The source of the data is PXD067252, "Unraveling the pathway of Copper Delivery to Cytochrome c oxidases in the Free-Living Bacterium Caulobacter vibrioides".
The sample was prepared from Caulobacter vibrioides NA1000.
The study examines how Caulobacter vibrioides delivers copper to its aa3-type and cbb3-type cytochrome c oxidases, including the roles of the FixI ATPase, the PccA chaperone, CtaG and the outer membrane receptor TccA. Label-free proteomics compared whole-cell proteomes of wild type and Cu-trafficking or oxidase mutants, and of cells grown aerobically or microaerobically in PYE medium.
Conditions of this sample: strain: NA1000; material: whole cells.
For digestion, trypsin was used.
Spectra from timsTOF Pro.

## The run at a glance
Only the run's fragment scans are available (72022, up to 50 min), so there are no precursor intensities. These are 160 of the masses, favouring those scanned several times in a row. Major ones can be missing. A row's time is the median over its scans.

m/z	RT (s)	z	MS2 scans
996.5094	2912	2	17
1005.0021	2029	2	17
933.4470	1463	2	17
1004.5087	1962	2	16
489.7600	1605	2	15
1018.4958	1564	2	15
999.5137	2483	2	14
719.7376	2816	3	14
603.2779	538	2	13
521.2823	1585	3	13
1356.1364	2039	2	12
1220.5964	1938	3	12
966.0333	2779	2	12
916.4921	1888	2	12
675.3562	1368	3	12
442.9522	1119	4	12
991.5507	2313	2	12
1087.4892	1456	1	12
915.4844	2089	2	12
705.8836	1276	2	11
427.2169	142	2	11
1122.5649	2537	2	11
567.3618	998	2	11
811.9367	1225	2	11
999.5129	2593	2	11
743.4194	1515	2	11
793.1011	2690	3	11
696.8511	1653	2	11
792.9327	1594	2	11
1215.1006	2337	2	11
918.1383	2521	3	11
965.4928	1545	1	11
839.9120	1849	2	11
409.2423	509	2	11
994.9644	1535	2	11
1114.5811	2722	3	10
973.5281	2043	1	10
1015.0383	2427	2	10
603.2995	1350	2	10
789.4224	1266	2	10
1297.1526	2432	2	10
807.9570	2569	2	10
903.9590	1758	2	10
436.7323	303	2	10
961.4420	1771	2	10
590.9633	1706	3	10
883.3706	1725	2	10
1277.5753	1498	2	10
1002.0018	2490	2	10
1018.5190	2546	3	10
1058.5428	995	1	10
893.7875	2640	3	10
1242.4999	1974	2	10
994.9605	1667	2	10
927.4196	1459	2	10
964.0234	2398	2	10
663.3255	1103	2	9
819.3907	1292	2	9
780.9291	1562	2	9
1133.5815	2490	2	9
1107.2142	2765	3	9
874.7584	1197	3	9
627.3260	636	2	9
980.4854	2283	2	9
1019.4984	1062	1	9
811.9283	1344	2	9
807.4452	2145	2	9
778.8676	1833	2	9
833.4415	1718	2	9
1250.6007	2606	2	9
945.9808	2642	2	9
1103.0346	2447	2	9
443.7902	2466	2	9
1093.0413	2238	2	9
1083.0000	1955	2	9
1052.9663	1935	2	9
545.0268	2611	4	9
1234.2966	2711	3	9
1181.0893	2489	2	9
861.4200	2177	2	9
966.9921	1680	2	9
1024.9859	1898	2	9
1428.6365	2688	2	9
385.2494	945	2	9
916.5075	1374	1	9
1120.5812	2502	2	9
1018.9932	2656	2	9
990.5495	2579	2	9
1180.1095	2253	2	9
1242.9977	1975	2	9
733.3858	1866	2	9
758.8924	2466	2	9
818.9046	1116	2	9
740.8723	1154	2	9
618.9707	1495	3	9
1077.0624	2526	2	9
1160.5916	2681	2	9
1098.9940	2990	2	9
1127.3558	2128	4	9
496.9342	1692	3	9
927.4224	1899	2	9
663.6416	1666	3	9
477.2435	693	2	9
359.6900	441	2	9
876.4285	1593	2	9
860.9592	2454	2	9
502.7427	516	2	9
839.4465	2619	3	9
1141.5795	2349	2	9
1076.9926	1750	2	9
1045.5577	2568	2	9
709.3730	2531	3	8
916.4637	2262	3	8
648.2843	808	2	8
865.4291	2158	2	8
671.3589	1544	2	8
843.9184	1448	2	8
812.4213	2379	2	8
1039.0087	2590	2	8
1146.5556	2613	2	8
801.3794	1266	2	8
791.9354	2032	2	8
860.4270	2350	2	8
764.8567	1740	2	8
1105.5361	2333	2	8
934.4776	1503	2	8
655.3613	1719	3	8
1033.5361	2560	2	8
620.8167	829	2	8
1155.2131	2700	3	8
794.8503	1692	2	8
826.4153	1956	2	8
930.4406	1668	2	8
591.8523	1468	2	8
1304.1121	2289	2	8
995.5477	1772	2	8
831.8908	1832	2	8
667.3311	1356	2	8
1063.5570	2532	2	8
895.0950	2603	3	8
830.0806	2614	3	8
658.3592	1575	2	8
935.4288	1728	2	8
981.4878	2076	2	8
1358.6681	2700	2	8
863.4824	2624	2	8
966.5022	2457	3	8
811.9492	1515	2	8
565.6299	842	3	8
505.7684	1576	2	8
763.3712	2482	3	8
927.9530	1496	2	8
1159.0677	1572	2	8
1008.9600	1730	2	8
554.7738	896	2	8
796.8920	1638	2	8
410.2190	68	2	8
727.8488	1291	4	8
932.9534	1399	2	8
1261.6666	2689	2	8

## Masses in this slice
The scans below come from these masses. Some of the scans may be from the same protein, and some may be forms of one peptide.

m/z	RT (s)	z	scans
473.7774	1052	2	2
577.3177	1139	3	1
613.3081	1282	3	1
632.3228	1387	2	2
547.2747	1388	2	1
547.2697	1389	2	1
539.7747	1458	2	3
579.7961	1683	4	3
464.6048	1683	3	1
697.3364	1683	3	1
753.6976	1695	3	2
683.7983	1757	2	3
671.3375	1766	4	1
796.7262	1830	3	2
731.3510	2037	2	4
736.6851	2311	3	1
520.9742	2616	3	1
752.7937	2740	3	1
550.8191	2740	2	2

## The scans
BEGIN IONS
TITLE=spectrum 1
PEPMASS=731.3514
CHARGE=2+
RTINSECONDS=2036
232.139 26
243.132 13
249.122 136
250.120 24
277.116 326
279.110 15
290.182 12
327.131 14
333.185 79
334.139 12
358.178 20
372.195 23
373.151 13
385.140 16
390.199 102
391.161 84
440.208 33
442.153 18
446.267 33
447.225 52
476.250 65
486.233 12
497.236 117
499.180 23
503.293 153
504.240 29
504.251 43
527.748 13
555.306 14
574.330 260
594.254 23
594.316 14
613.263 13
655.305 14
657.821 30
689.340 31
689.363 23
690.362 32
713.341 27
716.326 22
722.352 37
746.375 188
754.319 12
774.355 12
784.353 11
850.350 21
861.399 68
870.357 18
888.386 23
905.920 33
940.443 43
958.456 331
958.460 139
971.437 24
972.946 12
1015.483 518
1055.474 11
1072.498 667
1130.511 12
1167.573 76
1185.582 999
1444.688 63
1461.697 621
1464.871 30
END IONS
Matched peaks:
232.139 y2
333.185 y3
446.267 y4
503.293 y5
574.330 y6
689.363 y7
746.375 y8
861.399 y9
958.460 y10
1015.483 y11
1072.498 y12
1185.582 y13
657.821 y14 2+
277.116 b2
390.199 b3
447.225 b4
504.240 b5
716.326 b7
888.386 b9
940.443 y10-H2O
1055.474 y12-NH3
527.748 y12-H2O 2+
1167.573 y13-H2O
372.195 b3-H2O
486.233 b5-H2O
870.357 b9-H2O
249.122 a2
476.250 a5
722.352 parent-H2O 2+
1461.697 parent
243.132 internal-EI
327.131 internal-GGPD
What it could be: {"FEIGGPDGDAGLTGR": 0.99}
Protein: Methionine adenosyltransferase (metK, A0A0H3C5U2)

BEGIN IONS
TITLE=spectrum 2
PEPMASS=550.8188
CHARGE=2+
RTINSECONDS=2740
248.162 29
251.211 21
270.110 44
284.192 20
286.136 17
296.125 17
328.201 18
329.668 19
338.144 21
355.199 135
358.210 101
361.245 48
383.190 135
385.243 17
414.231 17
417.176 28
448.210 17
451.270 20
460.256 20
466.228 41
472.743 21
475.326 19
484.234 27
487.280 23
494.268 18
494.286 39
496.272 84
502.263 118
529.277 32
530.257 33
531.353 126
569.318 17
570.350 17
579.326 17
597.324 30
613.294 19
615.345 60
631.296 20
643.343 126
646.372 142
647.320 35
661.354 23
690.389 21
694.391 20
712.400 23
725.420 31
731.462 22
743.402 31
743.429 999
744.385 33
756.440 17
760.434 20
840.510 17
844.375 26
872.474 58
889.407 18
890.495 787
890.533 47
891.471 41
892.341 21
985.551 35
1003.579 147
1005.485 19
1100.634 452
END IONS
Matched peaks:
248.162 y2
361.245 y3
531.353 y5
646.372 y6
743.429 y7
890.495 y8
1003.579 y9
358.210 b3
725.420 y7-H2O
872.474 y8-H2O
1100.634 parent
270.110 internal-PDG
383.190 internal-PDGL
385.243 internal-GLIT
417.176 internal-FPDG
496.272 internal-PDGLI
597.324 internal-PDGLIT
What it could be: {"PIFPDGLITK": 0.99}
Protein: Methionine adenosyltransferase (metK, A0A0H3C5U2)

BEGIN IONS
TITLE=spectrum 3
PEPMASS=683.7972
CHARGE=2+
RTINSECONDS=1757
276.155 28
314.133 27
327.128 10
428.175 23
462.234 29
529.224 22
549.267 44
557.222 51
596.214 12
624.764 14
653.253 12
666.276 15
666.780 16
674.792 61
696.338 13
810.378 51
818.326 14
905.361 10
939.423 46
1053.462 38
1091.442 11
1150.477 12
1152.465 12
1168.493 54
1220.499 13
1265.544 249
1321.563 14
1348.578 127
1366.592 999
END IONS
Matched peaks:
276.155 y2
462.234 y3
549.267 y4
696.338 y5
810.378 y7
939.423 y8
1053.462 y9
1168.493 y10
1265.544 y11
314.133 b3
428.175 b4
557.222 b5
818.326 b8
905.361 b9
1091.442 b10
1220.499 b11
1150.477 y10-H2O
624.764 y11-NH3 2+
653.253 b7-H2O
529.224 a5
674.792 parent-H2O 2+
1366.592 parent
327.128 internal-PDN
What it could be: {"TPDNEGGFSWEK": 0.99}
Protein: Methionine adenosyltransferase (metK, A0A0H3C5U2)

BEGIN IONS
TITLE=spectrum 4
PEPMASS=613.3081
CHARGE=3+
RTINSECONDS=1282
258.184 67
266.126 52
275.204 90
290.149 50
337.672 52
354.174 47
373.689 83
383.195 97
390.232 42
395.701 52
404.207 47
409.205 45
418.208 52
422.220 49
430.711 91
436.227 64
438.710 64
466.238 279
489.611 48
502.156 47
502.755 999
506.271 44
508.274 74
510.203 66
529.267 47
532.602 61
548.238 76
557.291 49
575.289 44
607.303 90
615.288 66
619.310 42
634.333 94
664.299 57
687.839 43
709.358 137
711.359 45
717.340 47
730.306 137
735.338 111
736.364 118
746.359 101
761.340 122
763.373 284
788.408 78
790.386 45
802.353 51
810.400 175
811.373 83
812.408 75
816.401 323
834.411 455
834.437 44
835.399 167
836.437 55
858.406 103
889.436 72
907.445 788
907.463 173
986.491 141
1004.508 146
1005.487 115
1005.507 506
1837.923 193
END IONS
Matched peaks:
275.204 y2
390.232 y3
709.358 y6
810.400 y7
907.445 y8
1004.508 y9
502.755 y9 2+
466.238 b5
634.333 b7
763.373 b8
834.411 b9
258.184 y2-NH3
889.436 y8-H2O
986.491 y9-H2O
529.267 y10-H2O 2+
816.401 b9-H2O
607.303 parent-H2O 3+
266.126 internal-GAH
What it could be: {"VGAHTPAEAPPTGFDDKK": 0.99}
Protein: Carboxy-terminal processing protease (CCNA_03548, A0A0H3CF90)

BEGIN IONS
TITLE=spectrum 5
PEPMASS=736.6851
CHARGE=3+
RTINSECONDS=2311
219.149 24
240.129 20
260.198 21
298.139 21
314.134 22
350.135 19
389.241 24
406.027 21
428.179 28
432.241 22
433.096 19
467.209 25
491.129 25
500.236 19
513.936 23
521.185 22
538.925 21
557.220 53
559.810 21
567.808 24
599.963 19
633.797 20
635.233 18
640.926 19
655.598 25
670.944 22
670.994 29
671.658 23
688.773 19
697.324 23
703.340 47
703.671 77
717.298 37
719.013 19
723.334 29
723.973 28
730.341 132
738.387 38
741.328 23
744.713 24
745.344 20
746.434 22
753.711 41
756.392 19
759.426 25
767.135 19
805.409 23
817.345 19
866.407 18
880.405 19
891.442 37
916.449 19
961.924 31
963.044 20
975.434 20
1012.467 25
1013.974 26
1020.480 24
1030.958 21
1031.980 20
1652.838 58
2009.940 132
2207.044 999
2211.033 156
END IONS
Relative to scan 3, this peptide measures about 841.45 Da heavier. The peaks in common include that scan's b3, b4 and b5. Moved by the same mass: scan 3's y10 to 2009.940 (y18 here).
Matched peaks:
260.198 y2
432.241 y4
759.426 y7
2009.940 y18
314.134 b3
428.179 b4
557.220 b5
880.405 b16-NH3 2+
What it could be: {"TPDNEGGFSWEKTDLVGDLK": 0.90}
Protein: Methionine adenosyltransferase (metK, A0A0H3C5U2)

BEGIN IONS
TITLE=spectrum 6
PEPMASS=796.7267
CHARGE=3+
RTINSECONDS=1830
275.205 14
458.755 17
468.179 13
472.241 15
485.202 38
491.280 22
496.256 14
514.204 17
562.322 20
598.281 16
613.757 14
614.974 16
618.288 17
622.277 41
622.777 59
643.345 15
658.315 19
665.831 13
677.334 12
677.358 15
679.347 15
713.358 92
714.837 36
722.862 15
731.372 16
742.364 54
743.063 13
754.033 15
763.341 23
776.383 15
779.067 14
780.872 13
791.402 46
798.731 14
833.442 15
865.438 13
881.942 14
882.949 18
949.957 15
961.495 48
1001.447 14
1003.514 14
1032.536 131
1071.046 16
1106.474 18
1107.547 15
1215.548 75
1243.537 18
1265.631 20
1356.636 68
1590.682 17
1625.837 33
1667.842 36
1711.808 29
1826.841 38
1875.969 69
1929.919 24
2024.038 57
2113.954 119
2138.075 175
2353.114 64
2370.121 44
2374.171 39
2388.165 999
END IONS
Matched peaks:
275.205 y2
491.280 y4
562.322 y5
677.358 y6
833.442 y8
961.495 y9
1032.536 y10
1625.837 y16
881.942 y17 2+
1875.969 y18
2138.075 y20
713.358 y20 3+
763.341 b6
1106.474 b10
1243.537 b11
622.277 b11 2+
1356.636 b12
1711.808 b16
1826.841 b17
2113.954 b20
472.241 y9-H2O 2+
1265.631 y12-NH3
776.383 y15-NH3 2+
1003.514 y19-NH3 2+
613.757 b11-NH3 2+
1215.548 a11
2388.165 parent
622.777 b11 2+ M+1
What it could be: {"YSN(+0.98)FLHGQSAHIAQGVDATDKK": 0.90}
Protein: Methionine adenosyltransferase (metK, A0A0H3C5U2)

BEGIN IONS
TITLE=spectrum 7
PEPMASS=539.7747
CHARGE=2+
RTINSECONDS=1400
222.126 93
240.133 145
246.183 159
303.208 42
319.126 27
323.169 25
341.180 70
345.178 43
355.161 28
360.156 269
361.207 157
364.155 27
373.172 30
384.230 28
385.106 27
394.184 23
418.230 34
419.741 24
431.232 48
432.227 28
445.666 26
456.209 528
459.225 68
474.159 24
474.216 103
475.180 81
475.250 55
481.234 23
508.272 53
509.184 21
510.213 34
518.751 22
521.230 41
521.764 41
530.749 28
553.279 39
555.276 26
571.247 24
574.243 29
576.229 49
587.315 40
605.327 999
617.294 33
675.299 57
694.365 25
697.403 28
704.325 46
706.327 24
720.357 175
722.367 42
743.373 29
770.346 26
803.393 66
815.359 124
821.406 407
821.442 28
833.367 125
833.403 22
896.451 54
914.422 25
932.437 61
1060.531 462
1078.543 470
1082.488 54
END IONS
Matched peaks:
246.183 y2
361.207 y3
508.272 y4
605.327 y5
720.357 y6
821.406 y7
475.250 y8 2+
474.216 b4
833.367 b7
932.437 b8
587.315 y5-H2O
803.393 y7-H2O
240.133 b2-H2O
341.180 b3-H2O
456.209 b4-H2O
815.359 b7-H2O
914.422 b8-H2O
1078.543 parent
345.178 internal-KTD
360.156 internal-DPF
459.225 internal-PFDV
475.180 internal-DPFD
What it could be: {"EKTDPFDVK": 0.99}
Protein: Carboxy-terminal processing protease (CCNA_03548, A0A0H3CF90)

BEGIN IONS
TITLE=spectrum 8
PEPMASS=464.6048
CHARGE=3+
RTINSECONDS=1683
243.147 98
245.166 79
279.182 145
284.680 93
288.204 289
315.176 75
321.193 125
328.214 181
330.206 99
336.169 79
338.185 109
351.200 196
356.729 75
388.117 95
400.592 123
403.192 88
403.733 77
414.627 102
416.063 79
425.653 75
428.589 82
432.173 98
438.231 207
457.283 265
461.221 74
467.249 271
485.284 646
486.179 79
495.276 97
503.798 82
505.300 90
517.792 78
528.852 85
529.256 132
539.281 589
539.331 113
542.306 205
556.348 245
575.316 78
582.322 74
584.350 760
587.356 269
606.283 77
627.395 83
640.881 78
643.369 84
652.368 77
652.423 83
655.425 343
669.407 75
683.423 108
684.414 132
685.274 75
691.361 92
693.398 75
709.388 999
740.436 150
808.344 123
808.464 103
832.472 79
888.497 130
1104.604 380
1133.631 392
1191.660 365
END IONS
Matched peaks:
351.200 y3
438.231 y4
539.281 y5
652.368 y6
709.388 y7
808.464 y8
485.284 b4
243.147 b4 2+
584.350 b5
683.423 b6
740.436 b7
655.425 a6
What it could be: {"KRAEVVGLTSFGK": 0.99}
Protein: Carboxy-terminal processing protease (CCNA_03548, A0A0H3CF90)

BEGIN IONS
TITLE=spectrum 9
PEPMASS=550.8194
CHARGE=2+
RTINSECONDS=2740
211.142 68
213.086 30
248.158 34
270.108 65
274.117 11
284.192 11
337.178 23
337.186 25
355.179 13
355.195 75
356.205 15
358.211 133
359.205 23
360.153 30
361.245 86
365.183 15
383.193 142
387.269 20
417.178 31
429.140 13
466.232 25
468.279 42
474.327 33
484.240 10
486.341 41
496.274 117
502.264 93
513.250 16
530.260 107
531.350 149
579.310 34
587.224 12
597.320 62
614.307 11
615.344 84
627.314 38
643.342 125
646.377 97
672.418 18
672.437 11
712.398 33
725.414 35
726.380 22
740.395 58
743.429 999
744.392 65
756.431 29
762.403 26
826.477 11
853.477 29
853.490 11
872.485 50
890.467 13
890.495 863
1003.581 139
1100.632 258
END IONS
Same precursor as scan 2 and at about the same time. The peaks in common include scan 2's b3, y2, y3, y5, y6, y7, y8 and y9.
Matched peaks:
248.158 y2
361.245 y3
474.327 y4
531.350 y5
646.377 y6
743.429 y7
890.495 y8
1003.581 y9
211.142 b2
358.211 b3
627.314 b6
740.395 b7
853.477 b8
725.414 y7-H2O
872.485 y8-H2O
712.398 a7
1100.632 parent
213.086 internal-PD
270.108 internal-PDG
360.153 internal-FPD
383.193 internal-PDGL
417.178 internal-FPDG
496.274 internal-PDGLI
597.320 internal-PDGLIT
What it could be: {"PIFPDGLITK": 0.99}
Protein: Methionine adenosyltransferase (metK, A0A0H3C5U2)

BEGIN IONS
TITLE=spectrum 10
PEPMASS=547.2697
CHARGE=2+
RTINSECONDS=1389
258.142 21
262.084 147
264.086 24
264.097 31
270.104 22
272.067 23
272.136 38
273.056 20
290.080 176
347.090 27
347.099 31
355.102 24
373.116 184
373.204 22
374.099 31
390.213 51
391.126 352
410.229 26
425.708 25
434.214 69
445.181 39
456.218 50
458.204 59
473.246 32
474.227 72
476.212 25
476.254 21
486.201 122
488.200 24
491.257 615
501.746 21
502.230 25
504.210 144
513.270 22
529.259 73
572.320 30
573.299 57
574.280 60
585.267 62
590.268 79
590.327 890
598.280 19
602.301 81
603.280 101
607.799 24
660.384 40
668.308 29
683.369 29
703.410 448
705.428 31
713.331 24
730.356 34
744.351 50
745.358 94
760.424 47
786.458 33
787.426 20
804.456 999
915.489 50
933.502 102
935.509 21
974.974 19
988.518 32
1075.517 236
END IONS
Matched peaks:
390.213 y3
491.257 y4
590.327 y5
703.410 y6
804.456 y7
933.502 y8
290.080 b2
391.126 b3
504.210 b4
603.280 b5
272.136 y2-NH3
473.246 y4-H2O
474.227 y4-NH3
572.320 y5-H2O
573.299 y5-NH3
787.426 y7-NH3
915.489 y8-H2O
272.067 b2-H2O
373.116 b3-H2O
486.201 b4-H2O
585.267 b5-H2O
262.084 a2
What it could be: {"C(+57.02)ETLVTTNR": 0.99}
Protein: Methionine adenosyltransferase (metK, A0A0H3C5U2)

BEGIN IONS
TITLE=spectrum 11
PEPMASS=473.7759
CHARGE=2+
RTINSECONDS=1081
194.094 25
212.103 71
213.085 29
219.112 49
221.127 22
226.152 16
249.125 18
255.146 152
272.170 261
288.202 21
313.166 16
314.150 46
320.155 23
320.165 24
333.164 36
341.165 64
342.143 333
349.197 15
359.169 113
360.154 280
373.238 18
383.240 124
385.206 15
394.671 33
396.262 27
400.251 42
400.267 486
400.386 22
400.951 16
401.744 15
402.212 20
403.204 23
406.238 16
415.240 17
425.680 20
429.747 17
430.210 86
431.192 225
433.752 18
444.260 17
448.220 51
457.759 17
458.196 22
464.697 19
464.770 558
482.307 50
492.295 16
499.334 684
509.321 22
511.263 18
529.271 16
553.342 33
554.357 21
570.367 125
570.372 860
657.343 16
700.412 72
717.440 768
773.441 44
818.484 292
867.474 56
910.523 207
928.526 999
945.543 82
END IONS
Matched peaks:
272.170 y2
400.267 y3
499.334 y4
570.372 y5
717.440 y6
818.484 y7
448.220 b4
255.146 y2-NH3
383.240 y3-NH3
482.307 y4-NH3
553.342 y5-NH3
700.412 y6-NH3
212.103 b2-H2O
213.085 b2-NH3
359.169 b3-H2O
360.154 b3-NH3
430.210 b4-H2O
431.192 b4-NH3
529.271 b5-H2O
464.770 parent-H2O 2+
219.112 internal-FA
221.127 internal-TF-CO
249.125 internal-TF
396.262 internal-AVKP
What it could be: {"QTFAVKPR": 0.99}
Protein: Methyltransferase (CCNA_00554, A0A0H3C5R0)

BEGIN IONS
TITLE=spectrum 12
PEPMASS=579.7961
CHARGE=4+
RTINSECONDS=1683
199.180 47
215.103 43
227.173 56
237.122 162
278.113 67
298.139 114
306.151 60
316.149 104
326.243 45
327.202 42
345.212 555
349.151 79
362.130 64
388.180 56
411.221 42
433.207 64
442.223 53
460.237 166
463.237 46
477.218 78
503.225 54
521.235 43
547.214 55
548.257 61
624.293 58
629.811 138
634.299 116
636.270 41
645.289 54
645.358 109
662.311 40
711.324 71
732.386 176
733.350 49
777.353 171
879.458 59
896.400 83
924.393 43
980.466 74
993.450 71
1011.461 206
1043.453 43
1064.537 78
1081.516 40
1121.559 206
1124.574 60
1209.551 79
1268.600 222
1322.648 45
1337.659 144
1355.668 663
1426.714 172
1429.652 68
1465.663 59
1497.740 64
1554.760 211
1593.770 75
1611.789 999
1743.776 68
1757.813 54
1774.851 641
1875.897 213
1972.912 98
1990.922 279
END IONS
Matched peaks:
345.212 y3
460.237 y4
645.358 y6
732.386 y7
879.458 y8
1064.537 y11
1121.559 y12
629.811 y13 2+
1355.668 y14
1426.714 y15
1497.740 y16
1554.760 y17
1611.789 y18
1774.851 y19
1875.897 y20
1990.922 y21
227.173 b2
326.243 b3
327.202 y3-H2O
442.223 y4-H2O
1337.659 y14-H2O
1593.770 y18-H2O
1757.813 y19-NH3
1972.912 y21-H2O
199.180 a2
215.103 internal-VD
278.113 internal-YGG
298.139 internal-VDT-H2O
316.149 internal-VDT
349.151 internal-YGGA
388.180 internal-SGKD
477.218 internal-PHGGGA
What it could be: {"IIVDTYGGAAPHGGGAFSGKDPTK": 0.99}
Protein: Methionine adenosyltransferase (metK, A0A0H3C5U2)

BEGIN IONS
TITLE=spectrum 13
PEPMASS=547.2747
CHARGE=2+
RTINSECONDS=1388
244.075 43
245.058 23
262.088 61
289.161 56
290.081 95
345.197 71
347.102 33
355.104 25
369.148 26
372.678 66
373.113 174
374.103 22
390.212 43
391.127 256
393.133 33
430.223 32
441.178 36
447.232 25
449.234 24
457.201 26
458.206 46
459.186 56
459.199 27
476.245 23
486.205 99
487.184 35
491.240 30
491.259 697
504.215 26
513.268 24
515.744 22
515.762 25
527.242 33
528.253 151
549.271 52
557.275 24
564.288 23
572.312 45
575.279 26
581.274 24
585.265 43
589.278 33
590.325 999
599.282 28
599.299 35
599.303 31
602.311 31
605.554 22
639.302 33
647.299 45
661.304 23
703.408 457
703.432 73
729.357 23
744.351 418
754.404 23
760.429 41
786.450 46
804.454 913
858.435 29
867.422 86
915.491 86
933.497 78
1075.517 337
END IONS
Same precursor as scan 10 and at about the same time. Recurring here: scan 10's b3, b4, y3, y4, y5, y6, y7 and y8.
Matched peaks:
289.161 y2
390.212 y3
491.259 y4
590.325 y5
703.408 y6
804.454 y7
933.497 y8
290.081 b2
391.127 b3
504.215 b4
572.312 y5-H2O
786.450 y7-H2O
915.491 y8-H2O
373.113 b3-H2O
486.205 b4-H2O
585.265 b5-H2O
262.088 a2
What it could be: {"C(+57.02)ETLVTTNR": 0.90}
Protein: Methionine adenosyltransferase (metK, A0A0H3C5U2)

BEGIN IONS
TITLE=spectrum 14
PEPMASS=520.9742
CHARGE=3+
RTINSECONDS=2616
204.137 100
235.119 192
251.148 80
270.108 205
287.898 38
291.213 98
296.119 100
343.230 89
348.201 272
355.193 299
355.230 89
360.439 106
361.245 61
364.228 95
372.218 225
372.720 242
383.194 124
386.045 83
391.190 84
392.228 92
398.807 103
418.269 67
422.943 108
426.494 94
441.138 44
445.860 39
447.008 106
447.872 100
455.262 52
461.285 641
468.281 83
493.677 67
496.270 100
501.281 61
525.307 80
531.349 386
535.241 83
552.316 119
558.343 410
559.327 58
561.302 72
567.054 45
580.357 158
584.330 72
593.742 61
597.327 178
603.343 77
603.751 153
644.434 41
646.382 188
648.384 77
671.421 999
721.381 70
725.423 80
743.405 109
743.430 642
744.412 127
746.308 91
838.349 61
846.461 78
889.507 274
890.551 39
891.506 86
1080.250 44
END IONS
Compared with scan 9, this peptide measures about 460.28 Da heavier. Shared peaks include scan 9's y3, y5, y6 and y7. Moved by the same mass: scan 9's b2 to 671.421 (b6 here).
Matched peaks:
361.245 y3
531.349 y5
646.382 y6
743.430 y7
372.218 y7 2+
235.119 b2
348.201 b3
461.285 b4
558.343 b5
671.421 b6
343.230 y3-H2O
725.423 y7-H2O
648.384 b12-H2O 2+
251.148 internal-HI
270.108 internal-PDG
383.194 internal-PDGL
455.262 internal-PIFP
597.327 internal-PDGLIT
What it could be: {"PHILPIFPDGLITK": 0.99}
Protein: Methionine adenosyltransferase (metK, A0A0H3C5U2)

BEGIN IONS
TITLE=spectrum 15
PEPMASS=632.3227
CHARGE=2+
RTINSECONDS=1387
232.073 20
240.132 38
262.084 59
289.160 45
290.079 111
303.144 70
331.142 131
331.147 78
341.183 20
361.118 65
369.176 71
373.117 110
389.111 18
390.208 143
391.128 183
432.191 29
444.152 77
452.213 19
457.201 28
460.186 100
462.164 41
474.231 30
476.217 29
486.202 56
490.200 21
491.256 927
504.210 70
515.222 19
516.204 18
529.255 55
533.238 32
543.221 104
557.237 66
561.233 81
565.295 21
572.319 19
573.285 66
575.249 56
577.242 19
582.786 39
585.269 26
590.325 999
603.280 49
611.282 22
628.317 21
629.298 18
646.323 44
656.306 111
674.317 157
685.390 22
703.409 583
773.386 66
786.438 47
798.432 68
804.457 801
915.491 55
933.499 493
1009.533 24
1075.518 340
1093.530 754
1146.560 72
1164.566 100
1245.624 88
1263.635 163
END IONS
Against scan 13, this peptide measures about 170.10 Da heavier. Shared peaks include scan 13's y2, y3, y4, y5, y6, y7 and y8. Shifted by that mass: that scan's b2 to 460.186 (b4 here), b3 to 561.233 (b5 here), b4 to 674.317 (b6 here).
Matched peaks:
289.160 y2
390.208 y3
491.256 y4
590.325 y5
703.409 y6
804.457 y7
933.499 y8
1093.530 y9
1164.566 y10
582.786 y10 2+
331.142 b3
460.186 b4
561.233 b5
674.317 b6
773.386 b7
474.231 y4-NH3
572.319 y5-H2O
786.438 y7-H2O
915.491 y8-H2O
1075.518 y9-H2O
1146.560 y10-H2O
543.221 b5-H2O
656.306 b6-H2O
432.191 a4
533.238 a5
646.323 a6
1263.635 parent
232.073 internal-AC(+57.02)
262.084 internal-C(+57.02)E-CO
290.079 internal-C(+57.02)E
361.118 internal-AC(+57.02)E
373.117 internal-C(+57.02)ET-H2O
391.128 internal-C(+57.02)ET
462.164 internal-AC(+57.02)ET
504.210 internal-C(+57.02)ETL
What it could be: {"VAC(+57.02)ETLVTTNR": 0.99}
Protein: Methionine adenosyltransferase (metK, A0A0H3C5U2)

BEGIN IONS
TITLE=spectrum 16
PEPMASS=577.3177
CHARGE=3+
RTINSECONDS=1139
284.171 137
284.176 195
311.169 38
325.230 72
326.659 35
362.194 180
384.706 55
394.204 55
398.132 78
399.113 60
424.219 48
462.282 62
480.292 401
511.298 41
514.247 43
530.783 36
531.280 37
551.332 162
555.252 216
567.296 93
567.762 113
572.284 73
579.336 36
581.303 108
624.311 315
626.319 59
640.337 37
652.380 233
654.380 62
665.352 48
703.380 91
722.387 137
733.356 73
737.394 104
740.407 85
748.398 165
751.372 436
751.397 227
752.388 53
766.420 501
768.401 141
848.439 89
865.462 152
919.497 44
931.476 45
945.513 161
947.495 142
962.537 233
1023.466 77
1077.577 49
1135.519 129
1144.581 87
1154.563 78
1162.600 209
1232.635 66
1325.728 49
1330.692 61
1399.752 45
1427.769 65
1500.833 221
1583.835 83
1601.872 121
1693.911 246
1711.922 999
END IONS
Matched peaks:
284.171 y2
480.292 y4
551.332 y5
652.380 y6
766.420 y7
962.537 y9
1500.833 y14
1601.872 y15
572.284 b5
768.401 b7
384.706 b7 2+
865.462 b8
1583.835 b15
462.282 y4-H2O
748.398 y7-H2O
945.513 y9-NH3
555.252 b5-NH3
326.659 b6-NH3 2+
751.372 b7-NH3
848.439 b8-NH3
424.219 b8-H2O 2+
947.495 b9-NH3
530.783 b10-H2O 2+
531.280 b10-NH3 2+
1162.600 b11-NH3
581.303 b11-H2O 2+
1232.635 b12-H2O
1330.692 b13-NH3
665.352 b13-H2O 2+
740.407 a7
What it could be: {"QTGERPVPVNTAPVHK": 0.99}
Protein: Methyltransferase (CCNA_00554, A0A0H3C5R0)

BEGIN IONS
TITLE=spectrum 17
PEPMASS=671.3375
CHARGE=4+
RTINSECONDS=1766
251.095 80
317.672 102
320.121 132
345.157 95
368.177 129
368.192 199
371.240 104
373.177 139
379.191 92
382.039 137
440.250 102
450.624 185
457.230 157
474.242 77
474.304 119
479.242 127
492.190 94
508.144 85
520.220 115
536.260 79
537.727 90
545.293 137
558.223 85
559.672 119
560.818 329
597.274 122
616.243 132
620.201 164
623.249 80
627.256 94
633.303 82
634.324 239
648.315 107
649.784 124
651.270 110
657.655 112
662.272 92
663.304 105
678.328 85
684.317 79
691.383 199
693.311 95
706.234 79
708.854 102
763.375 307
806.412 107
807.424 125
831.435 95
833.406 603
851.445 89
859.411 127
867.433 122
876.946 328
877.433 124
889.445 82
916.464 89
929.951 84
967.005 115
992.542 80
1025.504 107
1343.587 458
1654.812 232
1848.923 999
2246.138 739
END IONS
Relative to scan 4, the neutral mass is about 844.42 Da heavier. Recurring here: scan 4's b7 and b8. Shifted by that mass: that scan's y7 to 1654.812 (y14 here), y9 to 1848.923 (y16 here).
Matched peaks:
691.383 y5
806.412 y6
1654.812 y14
1848.923 y16
634.324 b7
317.672 b7 2+
763.375 b8
867.433 y15-H2O 2+
916.464 y16-NH3 2+
545.293 b6-H2O
457.230 b10-H2O 2+
929.951 b19-H2O 2+
320.121 internal-GFD
What it could be: {"VGAHTPAEAPPTGFDDKKGDFQLQR": 0.90}
Protein: Carboxy-terminal processing protease (CCNA_03548, A0A0H3CF90)

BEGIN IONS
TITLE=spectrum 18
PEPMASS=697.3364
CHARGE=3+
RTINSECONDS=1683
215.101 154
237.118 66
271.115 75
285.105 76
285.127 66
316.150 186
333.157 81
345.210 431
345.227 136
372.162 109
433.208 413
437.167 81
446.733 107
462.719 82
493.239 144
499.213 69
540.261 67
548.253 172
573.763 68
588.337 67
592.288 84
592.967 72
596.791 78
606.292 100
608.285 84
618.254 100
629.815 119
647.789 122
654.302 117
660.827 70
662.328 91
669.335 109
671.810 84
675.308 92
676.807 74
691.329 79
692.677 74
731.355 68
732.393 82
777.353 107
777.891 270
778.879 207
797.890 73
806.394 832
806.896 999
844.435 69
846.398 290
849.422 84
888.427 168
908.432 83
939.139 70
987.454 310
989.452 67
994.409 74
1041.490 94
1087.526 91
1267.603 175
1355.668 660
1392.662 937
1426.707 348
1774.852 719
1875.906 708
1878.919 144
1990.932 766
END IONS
Relative to scan 12, the neutral mass is about 226.17 Da lighter. Shared peaks include scan 12's y3, y7, y13 2+, y14, y15, y19, y20 and y21.
Matched peaks:
345.210 y3
588.337 y5
732.393 y7
629.815 y13 2+
1355.668 y14
1426.707 y15
777.891 y17 2+
806.394 y18 2+
1774.852 y19
592.288 y19 3+
1875.906 y20
1990.932 y21
215.101 b2
316.150 b3
669.335 y14-H2O 2+
797.890 y18-NH3 2+
987.454 y21-NH3 2+
691.329 parent-H2O 3+
333.157 internal-GGAF
437.167 internal-DTYG
806.896 y18 2+ M+1
What it could be: {"VDTYGGAAPHGGGAFSGKDPTK": 0.99}
Protein: Methionine adenosyltransferase (metK, A0A0H3C5U2)

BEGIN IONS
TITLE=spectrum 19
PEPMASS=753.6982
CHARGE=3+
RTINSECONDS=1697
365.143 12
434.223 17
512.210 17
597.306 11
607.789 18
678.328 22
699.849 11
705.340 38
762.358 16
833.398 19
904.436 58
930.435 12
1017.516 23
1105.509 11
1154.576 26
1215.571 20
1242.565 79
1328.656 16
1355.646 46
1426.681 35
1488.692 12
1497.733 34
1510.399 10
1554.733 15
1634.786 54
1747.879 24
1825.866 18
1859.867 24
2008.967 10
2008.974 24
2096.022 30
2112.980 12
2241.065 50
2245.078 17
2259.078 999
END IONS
Matched peaks:
434.223 y4
705.340 y7
833.398 y8
904.436 y9
1017.516 y10
1154.576 y11
1497.733 y15
1634.786 y16
1747.879 y17
2008.974 y19
2096.022 y20
365.143 b3
512.210 b4
762.358 b6
1105.509 b10
1242.565 b11
1355.646 b12
678.328 b12 2+
1426.681 b13
1554.733 b14
1825.866 b17
2112.980 b20
2259.078 parent
What it could be: {"YSNFLHGQSAHIAQGVDATDK": 0.99}
Protein: Methionine adenosyltransferase (metK, A0A0H3C5U2)

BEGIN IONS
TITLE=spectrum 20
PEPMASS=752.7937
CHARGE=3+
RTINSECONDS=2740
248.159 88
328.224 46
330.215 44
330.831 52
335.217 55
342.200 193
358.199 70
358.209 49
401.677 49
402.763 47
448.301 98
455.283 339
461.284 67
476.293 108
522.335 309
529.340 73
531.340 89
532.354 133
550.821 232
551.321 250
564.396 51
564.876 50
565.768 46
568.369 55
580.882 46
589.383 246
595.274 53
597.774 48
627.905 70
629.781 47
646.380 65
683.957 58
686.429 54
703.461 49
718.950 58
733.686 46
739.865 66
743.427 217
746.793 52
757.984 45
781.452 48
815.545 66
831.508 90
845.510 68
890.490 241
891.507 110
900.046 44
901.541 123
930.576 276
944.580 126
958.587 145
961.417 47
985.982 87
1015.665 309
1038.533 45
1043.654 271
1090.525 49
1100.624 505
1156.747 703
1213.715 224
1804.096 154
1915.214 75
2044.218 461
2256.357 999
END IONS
Relative to scan 14, the neutral mass is about 695.46 Da heavier. Shared peaks include scan 14's y5, y6 and y7. Shifted by that mass: that scan's b2 to 930.576 (b8 here), b3 to 1043.654 (b9 here), b4 to 1156.747 (b10 here).
Matched peaks:
248.159 y2
531.340 y5
646.380 y6
743.427 y7
890.490 y8
1100.624 y10
550.821 y10 2+
1213.715 y11
901.541 y16 2+
1915.214 y17
2044.218 y18
342.200 b3
455.283 b4
568.369 b5
930.576 b8
1043.654 b9
522.335 b9 2+
1156.747 b10
683.957 b12 2+
1015.665 a9
746.793 parent-H2O 3+
2256.357 parent
328.224 internal-LIT
358.209 internal-PIF
461.284 internal-PHIL
476.293 internal-IKPH
551.321 y10 2+ M+1
What it could be: {"VLELIKPHILPIFPDGLITK": 0.99}
Protein: Methionine adenosyltransferase (metK, A0A0H3C5U2)

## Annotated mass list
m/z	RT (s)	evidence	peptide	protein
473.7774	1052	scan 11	QTFAVKPR	Methyltransferase (A0A0H3C5R0)
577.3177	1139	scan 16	QTGERPVPVNTAPVHK	Methyltransferase (A0A0H3C5R0)
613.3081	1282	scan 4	VGAHTPAEAPPTGFDDKK	Carboxy-terminal processing protease (A0A0H3CF90)
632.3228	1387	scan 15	VAC(+57.02)ETLVTTNR	metK
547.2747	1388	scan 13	C(+57.02)ETLVTTNR	metK
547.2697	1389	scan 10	C(+57.02)ETLVTTNR	metK
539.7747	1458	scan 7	EKTDPFDVK	Carboxy-terminal processing protease (A0A0H3CF90)
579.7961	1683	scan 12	IIVDTYGGAAPHGGGAFSGKDPTK	metK
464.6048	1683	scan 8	KRAEVVGLTSFGK	Carboxy-terminal processing protease (A0A0H3CF90)
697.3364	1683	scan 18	VDTYGGAAPHGGGAFSGKDPTK	metK
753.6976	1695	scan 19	YSNFLHGQSAHIAQGVDATDK	metK
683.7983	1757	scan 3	TPDNEGGFSWEK	metK
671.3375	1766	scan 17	VGAHTPAEAPPTGFDDKKGDFQLQR	Carboxy-terminal processing protease (A0A0H3CF90)
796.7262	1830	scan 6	YSN(+0.98)FLHGQSAHIAQGVDATDKK	metK
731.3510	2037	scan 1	FEIGGPDGDAGLTGR	metK
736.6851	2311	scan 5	TPDNEGGFSWEKTDLVGDLK	metK
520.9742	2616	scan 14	PHILPIFPDGLITK	metK
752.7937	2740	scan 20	VLELIKPHILPIFPDGLITK	metK
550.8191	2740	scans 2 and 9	PIFPDGLITK	metK

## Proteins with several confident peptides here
- Scans 1, 2, 3, 5, 6, 9, 10, 12, 13, 14, 15, 18, 19 and 20: 12 peptides of Methionine adenosyltransferase (metK, A0A0H3C5U2). These scans cover residues 42-52, 107-128, 220-239, 251-265, 267-290 and 385-404 of its 407 residues.
- Scans 4, 7, 8 and 17: 4 peptides of Carboxy-terminal processing protease (CCNA_03548, A0A0H3CF90). These scans cover residues 169-177, 307-319 and 396-420 of its 464 residues.
- Scans 11 and 16: 2 peptides of Methyltransferase (CCNA_00554, A0A0H3C5R0). These scans cover residues 213-220 and 246-261 of its 268 residues.